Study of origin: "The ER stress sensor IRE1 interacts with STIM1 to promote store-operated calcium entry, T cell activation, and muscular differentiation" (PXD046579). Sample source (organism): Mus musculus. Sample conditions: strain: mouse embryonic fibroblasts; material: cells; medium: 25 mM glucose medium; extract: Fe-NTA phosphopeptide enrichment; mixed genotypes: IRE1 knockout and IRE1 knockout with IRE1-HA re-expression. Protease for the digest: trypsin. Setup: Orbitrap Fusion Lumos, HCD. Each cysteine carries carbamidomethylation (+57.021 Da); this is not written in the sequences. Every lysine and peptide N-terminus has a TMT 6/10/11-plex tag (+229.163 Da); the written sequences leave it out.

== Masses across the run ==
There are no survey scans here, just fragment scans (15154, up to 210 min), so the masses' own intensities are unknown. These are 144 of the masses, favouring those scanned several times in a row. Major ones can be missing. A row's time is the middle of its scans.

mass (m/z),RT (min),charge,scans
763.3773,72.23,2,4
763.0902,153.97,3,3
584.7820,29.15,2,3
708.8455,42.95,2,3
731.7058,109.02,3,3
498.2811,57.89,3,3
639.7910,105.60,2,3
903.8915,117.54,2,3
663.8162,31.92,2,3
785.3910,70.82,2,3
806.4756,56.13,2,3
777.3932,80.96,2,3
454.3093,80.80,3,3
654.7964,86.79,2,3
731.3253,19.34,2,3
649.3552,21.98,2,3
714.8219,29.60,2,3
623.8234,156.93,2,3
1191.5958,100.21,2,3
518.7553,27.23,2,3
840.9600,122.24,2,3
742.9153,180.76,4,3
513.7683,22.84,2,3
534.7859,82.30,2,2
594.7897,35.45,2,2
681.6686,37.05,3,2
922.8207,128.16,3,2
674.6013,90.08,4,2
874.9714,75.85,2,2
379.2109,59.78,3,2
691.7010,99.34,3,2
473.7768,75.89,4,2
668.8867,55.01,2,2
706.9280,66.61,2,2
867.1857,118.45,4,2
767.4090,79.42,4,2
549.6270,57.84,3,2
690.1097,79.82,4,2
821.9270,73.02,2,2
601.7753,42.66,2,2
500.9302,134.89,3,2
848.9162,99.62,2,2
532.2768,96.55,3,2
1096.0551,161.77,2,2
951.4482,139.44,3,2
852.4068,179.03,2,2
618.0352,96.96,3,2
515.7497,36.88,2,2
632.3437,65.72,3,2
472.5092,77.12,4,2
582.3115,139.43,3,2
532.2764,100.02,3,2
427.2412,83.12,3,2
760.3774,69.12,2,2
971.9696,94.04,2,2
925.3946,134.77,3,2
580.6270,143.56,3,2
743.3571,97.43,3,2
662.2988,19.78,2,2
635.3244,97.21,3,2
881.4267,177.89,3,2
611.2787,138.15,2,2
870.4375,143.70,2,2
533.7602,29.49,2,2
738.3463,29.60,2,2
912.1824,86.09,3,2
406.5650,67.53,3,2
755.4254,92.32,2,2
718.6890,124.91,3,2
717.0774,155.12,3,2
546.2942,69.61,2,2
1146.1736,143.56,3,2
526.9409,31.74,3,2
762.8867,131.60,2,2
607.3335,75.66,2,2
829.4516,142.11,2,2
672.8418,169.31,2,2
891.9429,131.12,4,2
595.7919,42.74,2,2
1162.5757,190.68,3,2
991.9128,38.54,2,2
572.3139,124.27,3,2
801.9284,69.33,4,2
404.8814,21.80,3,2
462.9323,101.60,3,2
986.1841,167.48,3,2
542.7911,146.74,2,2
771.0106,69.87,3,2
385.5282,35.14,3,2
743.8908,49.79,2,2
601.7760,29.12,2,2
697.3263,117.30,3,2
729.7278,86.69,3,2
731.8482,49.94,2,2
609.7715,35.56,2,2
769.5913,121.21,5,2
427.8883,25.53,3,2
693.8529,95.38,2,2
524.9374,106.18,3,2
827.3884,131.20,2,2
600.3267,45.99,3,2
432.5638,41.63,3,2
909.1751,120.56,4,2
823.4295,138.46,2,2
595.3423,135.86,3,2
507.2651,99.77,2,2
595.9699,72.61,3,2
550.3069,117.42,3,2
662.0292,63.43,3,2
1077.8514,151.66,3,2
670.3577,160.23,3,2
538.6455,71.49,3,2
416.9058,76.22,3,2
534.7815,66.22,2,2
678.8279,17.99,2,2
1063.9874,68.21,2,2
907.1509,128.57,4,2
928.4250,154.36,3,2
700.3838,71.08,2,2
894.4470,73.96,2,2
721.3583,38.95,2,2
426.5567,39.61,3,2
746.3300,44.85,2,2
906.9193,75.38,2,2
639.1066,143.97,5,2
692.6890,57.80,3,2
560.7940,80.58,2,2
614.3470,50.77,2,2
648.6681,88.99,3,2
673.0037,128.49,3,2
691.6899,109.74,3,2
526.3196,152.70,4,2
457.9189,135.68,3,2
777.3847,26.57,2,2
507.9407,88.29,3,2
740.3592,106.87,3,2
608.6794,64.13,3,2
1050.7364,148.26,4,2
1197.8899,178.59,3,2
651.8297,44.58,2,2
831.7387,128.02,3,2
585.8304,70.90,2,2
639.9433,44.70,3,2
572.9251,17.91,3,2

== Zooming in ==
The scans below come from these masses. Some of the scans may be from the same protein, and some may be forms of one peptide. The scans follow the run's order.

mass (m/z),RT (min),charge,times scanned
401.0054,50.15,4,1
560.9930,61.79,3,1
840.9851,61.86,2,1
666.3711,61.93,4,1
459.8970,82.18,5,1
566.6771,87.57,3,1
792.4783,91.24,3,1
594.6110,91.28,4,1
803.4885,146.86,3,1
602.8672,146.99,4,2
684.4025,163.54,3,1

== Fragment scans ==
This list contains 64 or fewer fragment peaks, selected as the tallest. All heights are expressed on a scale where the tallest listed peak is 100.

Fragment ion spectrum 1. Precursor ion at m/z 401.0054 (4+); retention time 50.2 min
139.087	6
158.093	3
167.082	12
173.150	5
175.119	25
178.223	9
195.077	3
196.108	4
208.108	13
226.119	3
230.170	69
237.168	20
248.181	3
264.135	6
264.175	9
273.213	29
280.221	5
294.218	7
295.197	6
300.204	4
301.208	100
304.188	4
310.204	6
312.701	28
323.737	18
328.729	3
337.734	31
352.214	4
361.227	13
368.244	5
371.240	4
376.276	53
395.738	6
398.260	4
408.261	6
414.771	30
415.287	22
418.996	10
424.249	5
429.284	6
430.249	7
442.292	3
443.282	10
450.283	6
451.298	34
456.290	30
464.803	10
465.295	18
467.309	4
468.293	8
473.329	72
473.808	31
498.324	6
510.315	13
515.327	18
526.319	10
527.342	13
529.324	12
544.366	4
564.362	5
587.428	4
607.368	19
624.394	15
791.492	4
Likeliest peptide: KSPGTQAPK
Probability correct: 0.99
Protein: Nucleolar and coiled-body phosphoprotein 1 (Nolc1, E9Q5C9)
Marked peaks:
376.276: y(1)
473.329: y(2)
237.168: y(2)++
544.366: y(3)
587.428: b(1)
294.218: b(1)++
337.734: b(2)++
414.771: b(4)++
465.295: b(5)++
529.324: b(6)++
527.342: y(3)-NH3
264.175: y(3)-NH3++
328.729: b(2)-H2O++
456.290: b(5)-H2O++
230.170: tag ion

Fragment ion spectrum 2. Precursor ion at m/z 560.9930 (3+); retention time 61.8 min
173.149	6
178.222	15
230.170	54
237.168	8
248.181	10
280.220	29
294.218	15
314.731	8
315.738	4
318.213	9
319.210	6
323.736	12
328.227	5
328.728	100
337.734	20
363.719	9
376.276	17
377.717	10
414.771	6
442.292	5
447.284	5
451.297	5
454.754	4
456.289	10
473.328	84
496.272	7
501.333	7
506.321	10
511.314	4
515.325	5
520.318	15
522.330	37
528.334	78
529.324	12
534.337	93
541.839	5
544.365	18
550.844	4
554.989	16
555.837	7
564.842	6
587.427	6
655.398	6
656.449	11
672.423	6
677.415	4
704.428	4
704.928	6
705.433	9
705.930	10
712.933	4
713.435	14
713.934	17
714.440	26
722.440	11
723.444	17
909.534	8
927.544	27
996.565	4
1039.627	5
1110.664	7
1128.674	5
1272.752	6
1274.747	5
Relative to scan 1, the neutral mass is about 79.96 Da heavier. Recurring here: scan 1's b(1), b(1)++, y(1), y(2), y(2)++ and y(3). Moved by the same mass, divided by the ion's charge: scan 1's b(2)++ to 377.717, b(4)++ to 454.754.
Likeliest peptide: KS[Phospho]PGTQAPK
Probability correct: 0.99
Protein: Nucleolar and coiled-body phosphoprotein 1 (Nolc1, E9Q5C9)
Marked peaks:
376.276: y(1)
473.328: y(2)
237.168: y(2)++
544.365: y(3)
672.423: y(4)
927.544: y(7)
587.427: b(1)
294.218: b(1)++
377.717: b(2)++
454.754: b(4)++
655.398: y(4)-NH3
909.534: y(7)-H2O
996.565: y(8)-H3PO4
656.449: b(2)-H3PO4
328.728: b(2)-H3PO4++
456.289: b(5)-H3PO4++
496.272: b(5)-H2O++
1039.627: b(6)-H3PO4
520.318: b(6)-H3PO4++
1110.664: b(7)-H3PO4
555.837: b(7)-H3PO4++
528.334: p-H3PO4+++
554.989: p-H2O+++
230.170: tag ion

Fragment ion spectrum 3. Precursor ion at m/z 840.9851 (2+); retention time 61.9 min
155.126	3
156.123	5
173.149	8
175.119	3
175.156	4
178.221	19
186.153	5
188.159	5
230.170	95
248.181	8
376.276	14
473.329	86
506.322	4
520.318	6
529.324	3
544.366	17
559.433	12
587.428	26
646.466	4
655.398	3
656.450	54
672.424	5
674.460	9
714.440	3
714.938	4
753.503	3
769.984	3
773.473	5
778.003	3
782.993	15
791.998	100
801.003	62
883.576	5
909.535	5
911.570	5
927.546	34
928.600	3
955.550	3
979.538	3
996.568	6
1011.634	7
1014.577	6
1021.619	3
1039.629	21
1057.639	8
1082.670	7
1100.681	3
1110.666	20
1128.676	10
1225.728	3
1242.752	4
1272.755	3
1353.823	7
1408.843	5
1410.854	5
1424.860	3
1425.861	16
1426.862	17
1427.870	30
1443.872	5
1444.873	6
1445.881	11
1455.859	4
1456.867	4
The same neutral mass as scan 2, at another charge and at about the same time. Recurring here: that scan's b(1), y(1), y(2), y(3), y(4) and y(7).
Likeliest peptide: KS[Phospho]PGTQAPK
Probability correct: 0.99
Protein: Nucleolar and coiled-body phosphoprotein 1 (Nolc1, E9Q5C9)
Marked peaks:
376.276: y(1)
473.329: y(2)
544.366: y(3)
672.424: y(4)
773.473: y(5)
927.546: y(7)
587.428: b(1)
655.398: y(4)-NH3
909.535: y(7)-H2O
996.568: y(8)-H3PO4
656.450: b(2)-H3PO4
753.503: b(3)-H3PO4
911.570: b(5)-H3PO4
1039.629: b(6)-H3PO4
520.318: b(6)-H3PO4++
1110.666: b(7)-H3PO4
559.433: a(1)
791.998: p-H3PO4++
230.170: tag ion

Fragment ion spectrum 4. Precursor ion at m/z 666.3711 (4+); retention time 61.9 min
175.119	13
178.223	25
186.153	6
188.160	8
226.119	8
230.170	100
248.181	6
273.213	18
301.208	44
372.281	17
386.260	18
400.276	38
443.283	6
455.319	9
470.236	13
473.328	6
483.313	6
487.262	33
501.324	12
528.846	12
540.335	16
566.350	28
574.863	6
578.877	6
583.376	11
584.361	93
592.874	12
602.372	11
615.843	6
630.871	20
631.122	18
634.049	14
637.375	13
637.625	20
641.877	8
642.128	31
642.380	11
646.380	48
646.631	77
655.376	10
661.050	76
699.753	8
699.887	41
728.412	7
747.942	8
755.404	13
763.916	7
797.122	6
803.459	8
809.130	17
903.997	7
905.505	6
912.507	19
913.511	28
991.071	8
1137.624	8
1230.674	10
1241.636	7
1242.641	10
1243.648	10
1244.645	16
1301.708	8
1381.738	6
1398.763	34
Likeliest peptide: AVTT[Phospho]PKQPAGSNQKPQSR
Probability correct: 0.98
Protein: Nucleolar and coiled-body phosphoprotein 1 (Nolc1, E9Q5C9)
Marked peaks:
175.119: y(1)
487.262: y(4)
1230.674: y(9)
615.843: y(9)++
1301.708: y(10)
1398.763: y(11)
699.887: y(11)++
763.916: y(12)++
991.071: y(14)++
661.050: y(14)+++
301.208: b(1)
400.276: b(2)
501.324: b(3)
470.236: y(4)-NH3
1381.738: y(11)-NH3
755.404: y(12)-NH3++
483.313: b(3)-H2O
584.361: b(4)-H3PO4
273.213: a(1)
372.281: a(2)
473.328: a(3)
641.877: p-H3PO4++++
226.119: internal QP
455.319: internal PK
583.376: internal PKQ
230.170: tag ion

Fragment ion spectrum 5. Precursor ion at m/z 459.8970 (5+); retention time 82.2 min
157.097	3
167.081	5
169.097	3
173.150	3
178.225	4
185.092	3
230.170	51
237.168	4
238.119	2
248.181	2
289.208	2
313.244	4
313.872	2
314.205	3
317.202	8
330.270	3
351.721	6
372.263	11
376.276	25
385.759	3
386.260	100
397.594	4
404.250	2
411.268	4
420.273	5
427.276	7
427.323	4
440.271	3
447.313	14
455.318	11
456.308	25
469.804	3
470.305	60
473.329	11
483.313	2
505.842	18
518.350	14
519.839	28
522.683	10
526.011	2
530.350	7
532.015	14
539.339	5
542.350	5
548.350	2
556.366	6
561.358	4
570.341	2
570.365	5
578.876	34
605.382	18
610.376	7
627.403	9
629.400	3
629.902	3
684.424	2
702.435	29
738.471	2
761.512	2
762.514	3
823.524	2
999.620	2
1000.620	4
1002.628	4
Likeliest peptide: SPKPAVTPKPSAAK
Probability correct: 0.99
Protein: Nucleolar and coiled-body phosphoprotein 1 (Nolc1, E9Q5C9)
Marked peaks:
376.276: y(1)
447.313: y(2)
518.350: y(3)
605.382: y(4)
702.435: y(5)
351.721: y(5)++
530.350: y(6)++
578.876: y(7)++
629.400: y(8)++
317.202: b(1)
386.260: b(3)++
470.305: b(5)++
519.839: b(6)++
570.365: b(7)++
532.015: b(9)+++
684.424: y(5)-H2O
561.358: b(7)-H2O++
610.376: b(8)-NH3++
289.208: a(1)
157.097: internal PS-CO
167.081: internal PS-H2O
169.097: internal PA
185.092: internal PS
427.323: internal PK-CO
455.318: internal PK
542.350: internal KPS
556.366: internal TPK
823.524: internal PKPAVT
230.170: tag ion
629.902: y(8)++ M+1

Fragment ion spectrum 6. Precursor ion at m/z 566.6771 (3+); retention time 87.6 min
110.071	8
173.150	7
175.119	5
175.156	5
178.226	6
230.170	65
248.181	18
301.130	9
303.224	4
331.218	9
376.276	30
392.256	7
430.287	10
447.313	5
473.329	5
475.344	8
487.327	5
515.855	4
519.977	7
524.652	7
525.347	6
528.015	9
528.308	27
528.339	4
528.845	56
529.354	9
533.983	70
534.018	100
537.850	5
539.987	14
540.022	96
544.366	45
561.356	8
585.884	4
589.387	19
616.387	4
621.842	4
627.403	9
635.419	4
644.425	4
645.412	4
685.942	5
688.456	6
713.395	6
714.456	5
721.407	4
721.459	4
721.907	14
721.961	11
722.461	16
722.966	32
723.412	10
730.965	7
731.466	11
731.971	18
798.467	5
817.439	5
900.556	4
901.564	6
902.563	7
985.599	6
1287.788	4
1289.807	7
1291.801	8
Likeliest peptide: TVVSKT[Phospho]PAK
Probability correct: 0.98
Protein: Nucleolar and coiled-body phosphoprotein 1 (Nolc1, E9Q5C9)
Marked peaks:
376.276: y(1)
447.313: y(2)
544.366: y(3)
331.218: b(1)
430.287: b(2)
529.354: b(3)
616.387: b(4)
487.327: b(5)++
627.403: y(4)-H3PO4
585.884: y(7)-H3PO4++
635.419: y(8)-H3PO4++
528.845: b(6)-H3PO4++
303.224: a(1)
534.018: p-H3PO4+++
230.170: tag ion

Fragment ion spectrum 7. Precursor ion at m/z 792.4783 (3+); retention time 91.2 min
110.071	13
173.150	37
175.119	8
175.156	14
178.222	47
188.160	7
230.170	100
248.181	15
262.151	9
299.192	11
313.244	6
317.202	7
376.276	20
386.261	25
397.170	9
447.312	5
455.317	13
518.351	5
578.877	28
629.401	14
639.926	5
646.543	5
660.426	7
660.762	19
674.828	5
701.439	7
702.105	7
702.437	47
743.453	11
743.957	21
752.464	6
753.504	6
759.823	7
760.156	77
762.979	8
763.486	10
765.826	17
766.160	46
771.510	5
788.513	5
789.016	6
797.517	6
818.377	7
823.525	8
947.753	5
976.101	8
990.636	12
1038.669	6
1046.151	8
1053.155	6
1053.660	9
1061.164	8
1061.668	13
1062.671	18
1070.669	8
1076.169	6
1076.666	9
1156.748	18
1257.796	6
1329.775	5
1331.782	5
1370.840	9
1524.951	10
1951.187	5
Relative to scan 5, the neutral mass is about 79.96 Da heavier. Shared peaks include scan 5's y(1), y(2), y(3), y(5), y(7)++ and y(8)++. Moved by the same mass: scan 5's b(1) to 397.170.
Likeliest peptide: S[Phospho]PKPAVTPKPSAAK
Probability correct: 0.98
Protein: Nucleolar and coiled-body phosphoprotein 1 (Nolc1, E9Q5C9)
Marked peaks:
376.276: y(1)
447.312: y(2)
518.351: y(3)
702.437: y(5)
1156.748: y(7)
578.877: y(7)++
1257.796: y(8)
629.401: y(8)++
1524.951: y(11)
762.979: y(11)++
660.426: y(13)+++
397.170: b(1)
753.504: b(3)-H3PO4
788.513: b(9)-H3PO4++
759.823: p-H3PO4+++
823.525: internal PKPAVT
230.170: tag ion
763.486: y(11)++ M+1
789.016: b(9)-H3PO4++ M+1

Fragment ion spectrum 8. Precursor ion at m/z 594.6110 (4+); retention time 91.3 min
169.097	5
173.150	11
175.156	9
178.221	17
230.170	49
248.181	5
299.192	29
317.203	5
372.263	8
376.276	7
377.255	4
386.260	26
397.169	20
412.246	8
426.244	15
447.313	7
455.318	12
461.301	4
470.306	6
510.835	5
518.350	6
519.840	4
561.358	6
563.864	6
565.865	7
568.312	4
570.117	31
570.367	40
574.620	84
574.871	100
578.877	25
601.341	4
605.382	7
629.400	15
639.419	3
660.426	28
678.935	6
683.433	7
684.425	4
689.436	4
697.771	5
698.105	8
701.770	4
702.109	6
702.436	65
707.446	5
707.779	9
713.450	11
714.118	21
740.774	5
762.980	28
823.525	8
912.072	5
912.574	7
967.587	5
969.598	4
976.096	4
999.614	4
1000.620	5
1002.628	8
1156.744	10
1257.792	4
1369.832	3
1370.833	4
The same neutral mass as scan 7, at another charge and at about the same time. Shared peaks include that scan's y(3), y(5), y(7), y(7)++, y(8), y(8)++, y(11)++ and y(13)+++.
Likeliest peptide: S[Phospho]PKPAVTPKPSAAK
Probability correct: 0.99
Protein: Nucleolar and coiled-body phosphoprotein 1 (Nolc1, E9Q5C9)
Marked peaks:
376.276: y(1)
447.313: y(2)
518.350: y(3)
605.382: y(4)
702.436: y(5)
1156.744: y(7)
578.877: y(7)++
1257.792: y(8)
629.400: y(8)++
678.935: y(9)++
762.980: y(11)++
660.426: y(13)+++
397.169: b(1)
426.244: b(3)++
684.425: y(5)-H2O
570.367: y(7)-NH3++
377.255: b(3)-H3PO4++
461.301: b(5)-H3PO4++
510.835: b(6)-H3PO4++
561.358: b(7)-H3PO4++
601.341: b(7)-H2O++
570.117: p-H3PO4++++
169.097: internal PA
455.318: internal PK
823.525: internal PKPAVT
230.170: tag ion

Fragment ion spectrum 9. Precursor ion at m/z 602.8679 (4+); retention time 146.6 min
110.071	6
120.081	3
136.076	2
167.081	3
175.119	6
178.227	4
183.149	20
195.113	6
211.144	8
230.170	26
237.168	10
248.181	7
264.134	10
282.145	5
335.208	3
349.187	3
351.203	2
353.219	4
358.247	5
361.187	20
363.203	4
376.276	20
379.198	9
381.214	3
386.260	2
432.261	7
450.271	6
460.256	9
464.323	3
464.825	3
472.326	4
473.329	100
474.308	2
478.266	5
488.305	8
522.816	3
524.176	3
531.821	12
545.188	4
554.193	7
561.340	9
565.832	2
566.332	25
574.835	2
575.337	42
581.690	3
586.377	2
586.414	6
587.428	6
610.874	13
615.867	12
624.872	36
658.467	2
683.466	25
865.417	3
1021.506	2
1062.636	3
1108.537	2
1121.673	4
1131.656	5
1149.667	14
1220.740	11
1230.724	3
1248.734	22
Likeliest peptide: KAGPYSSVPPPSVPLPK
Probability correct: 0.99
Protein: Nucleolar and coiled-body phosphoprotein 1 (Nolc1, E9Q5C9)
Marked peaks:
376.276: y(1)
473.329: y(2)
237.168: y(2)++
586.414: y(3)
683.466: y(4)
587.428: b(1)
658.467: b(2)
358.247: b(3)++
488.305: b(5)++
1062.636: b(6)
531.821: b(6)++
1149.667: b(7)
575.337: b(7)++
1248.734: b(8)
624.872: b(8)++
522.816: b(6)-H2O++
1131.656: b(7)-H2O
566.332: b(7)-H2O++
1230.724: b(8)-H2O
615.867: b(8)-H2O++
1121.673: a(7)
1220.740: a(8)
183.149: internal PL-CO
195.113: internal PP
211.144: internal PL
264.134: internal PPS-H2O
282.145: internal PPS
379.198: internal PPPS
381.214: internal SVPP
478.266: internal PPPSV
136.076: imm(Y)
230.170: tag ion

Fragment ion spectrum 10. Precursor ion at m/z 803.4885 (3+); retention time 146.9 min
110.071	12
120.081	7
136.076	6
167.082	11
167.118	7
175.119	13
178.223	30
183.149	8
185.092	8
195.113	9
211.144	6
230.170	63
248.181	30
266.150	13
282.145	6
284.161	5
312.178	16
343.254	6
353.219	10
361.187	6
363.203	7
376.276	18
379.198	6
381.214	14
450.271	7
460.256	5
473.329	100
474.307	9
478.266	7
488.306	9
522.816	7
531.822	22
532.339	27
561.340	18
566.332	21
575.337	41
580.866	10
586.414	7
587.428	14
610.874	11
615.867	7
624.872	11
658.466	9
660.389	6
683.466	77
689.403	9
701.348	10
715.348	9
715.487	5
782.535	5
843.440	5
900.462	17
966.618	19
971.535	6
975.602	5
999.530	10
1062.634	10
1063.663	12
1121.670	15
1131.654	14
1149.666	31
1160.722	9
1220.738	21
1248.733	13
Same neutral mass as scan 9, in a different charge state and at about the same time. Shared peaks include that scan's b(7), b(7)++, b(8), b(8)++, y(1), y(2), y(3) and y(4).
Likeliest peptide: KAGPYSSVPPPSVPLPK
Probability correct: 0.99
Protein: Nucleolar and coiled-body phosphoprotein 1 (Nolc1, E9Q5C9)
Marked peaks:
376.276: y(1)
473.329: y(2)
586.414: y(3)
683.466: y(4)
782.535: y(5)
966.618: y(7)
1063.663: y(8)
532.339: y(8)++
1160.722: y(9)
580.866: y(9)++
587.428: b(1)
658.466: b(2)
715.487: b(3)
975.602: b(5)
488.306: b(5)++
1062.634: b(6)
531.822: b(6)++
1149.666: b(7)
575.337: b(7)++
1248.733: b(8)
624.872: b(8)++
522.816: b(6)-H2O++
1131.654: b(7)-H2O
566.332: b(7)-H2O++
615.867: b(8)-H2O++
1121.670: a(7)
1220.738: a(8)
167.082: internal PS-H2O
167.118: internal PP-CO
183.149: internal PL-CO
185.092: internal PS
195.113: internal PP
211.144: internal PL
266.150: internal SVP-H2O
282.145: internal PPS
284.161: internal SVP
379.198: internal PPPS
381.214: internal SVPP
478.266: internal PPPSV
136.076: imm(Y)
230.170: tag ion

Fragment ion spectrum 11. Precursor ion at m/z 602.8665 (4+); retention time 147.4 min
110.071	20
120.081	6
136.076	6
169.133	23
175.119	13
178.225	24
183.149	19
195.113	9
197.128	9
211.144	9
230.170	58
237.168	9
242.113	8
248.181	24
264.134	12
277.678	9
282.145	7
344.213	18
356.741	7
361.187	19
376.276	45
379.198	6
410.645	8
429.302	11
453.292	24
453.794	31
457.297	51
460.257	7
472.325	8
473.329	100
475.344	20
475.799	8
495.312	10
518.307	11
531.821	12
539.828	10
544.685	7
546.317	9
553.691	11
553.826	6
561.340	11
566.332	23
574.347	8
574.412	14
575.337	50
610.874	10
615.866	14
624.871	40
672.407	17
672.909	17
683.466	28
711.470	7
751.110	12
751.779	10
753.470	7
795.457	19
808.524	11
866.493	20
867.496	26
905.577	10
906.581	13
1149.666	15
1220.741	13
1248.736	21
Same precursor as scan 9. The peaks in common include scan 9's b(7), b(7)++, b(8), b(8)++, y(1), y(2), y(2)++ and y(4).
Likeliest peptide: KAGPYSSVPPPSVPLPK
Probability correct: 0.90
Protein: Nucleolar and coiled-body phosphoprotein 1 (Nolc1, E9Q5C9)
Marked peaks:
376.276: y(1)
473.329: y(2)
237.168: y(2)++
683.466: y(4)
531.821: b(6)++
1149.666: b(7)
575.337: b(7)++
1248.736: b(8)
624.871: b(8)++
566.332: b(7)-H2O++
615.866: b(8)-H2O++
1220.741: a(8)
264.134: internal PPS-H2O
282.145: internal PPS
379.198: internal PPPS
136.076: imm(Y)
230.170: tag ion

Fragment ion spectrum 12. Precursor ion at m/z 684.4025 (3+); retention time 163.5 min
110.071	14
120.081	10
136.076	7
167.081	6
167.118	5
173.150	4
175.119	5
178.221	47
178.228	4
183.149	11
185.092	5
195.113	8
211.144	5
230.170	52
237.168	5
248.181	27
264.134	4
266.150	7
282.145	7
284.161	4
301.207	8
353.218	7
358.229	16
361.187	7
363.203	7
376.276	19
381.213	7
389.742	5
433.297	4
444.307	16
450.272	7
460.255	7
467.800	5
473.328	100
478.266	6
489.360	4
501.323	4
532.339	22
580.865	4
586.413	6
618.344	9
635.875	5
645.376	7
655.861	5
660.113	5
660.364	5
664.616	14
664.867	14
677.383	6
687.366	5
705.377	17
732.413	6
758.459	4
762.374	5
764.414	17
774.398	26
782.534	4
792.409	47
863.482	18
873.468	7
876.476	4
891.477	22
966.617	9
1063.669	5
Against scan 11, the neutral mass is about 357.25 Da lighter. The peaks in common include scan 11's y(1), y(2) and y(2)++. Moved by the same mass: that scan's b(7) to 792.409 (b(6) here), b(8) to 891.477 (b(7) here).
Likeliest peptide: AGPYSSVPPPSVPLPK
Probability correct: 0.99
Protein: Nucleolar and coiled-body phosphoprotein 1 (Nolc1, E9Q5C9)
Marked peaks:
376.276: y(1)
473.328: y(2)
237.168: y(2)++
586.413: y(3)
782.534: y(5)
966.617: y(7)
1063.669: y(8)
532.339: y(8)++
580.865: y(9)++
301.207: b(1)
358.229: b(2)
618.344: b(4)
705.377: b(5)
792.409: b(6)
891.477: b(7)
687.366: b(5)-H2O
774.398: b(6)-H2O
873.468: b(7)-H2O
677.383: a(5)
764.414: a(6)
863.482: a(7)
167.081: internal PS-H2O
167.118: internal PP-CO
183.149: internal PL-CO
185.092: internal PS
195.113: internal PP
211.144: internal PL
264.134: internal PPS-H2O
266.150: internal SVP-H2O
282.145: internal PPS
284.161: internal SVP
381.213: internal SVPP
478.266: internal PPPSV
136.076: imm(Y)
230.170: tag ion

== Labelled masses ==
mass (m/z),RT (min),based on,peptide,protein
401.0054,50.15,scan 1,KSPGTQAPK,Nolc1
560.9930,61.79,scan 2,KS[Phospho]PGTQAPK,Nolc1
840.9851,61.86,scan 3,KS[Phospho]PGTQAPK,Nolc1
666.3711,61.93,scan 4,AVTT[Phospho]PKQPAGSNQKPQSR,Nolc1
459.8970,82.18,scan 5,SPKPAVTPKPSAAK,Nolc1
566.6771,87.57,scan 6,TVVSKT[Phospho]PAK,Nolc1
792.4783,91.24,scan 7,S[Phospho]PKPAVTPKPSAAK,Nolc1
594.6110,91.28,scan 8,S[Phospho]PKPAVTPKPSAAK,Nolc1
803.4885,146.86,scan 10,KAGPYSSVPPPSVPLPK,Nolc1
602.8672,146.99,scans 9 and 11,KAGPYSSVPPPSVPLPK,Nolc1
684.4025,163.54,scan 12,AGPYSSVPPPSVPLPK,Nolc1

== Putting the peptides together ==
- Scans 1, 2, 3, 4, 5, 6, 7, 8, 9, 10, 11 and 12: 6 peptides of Nucleolar and coiled-body phosphoprotein 1 (Nolc1, E9Q5C9). These scans cover residues 294-319, 352-360 and 394-425 of its 702 residues.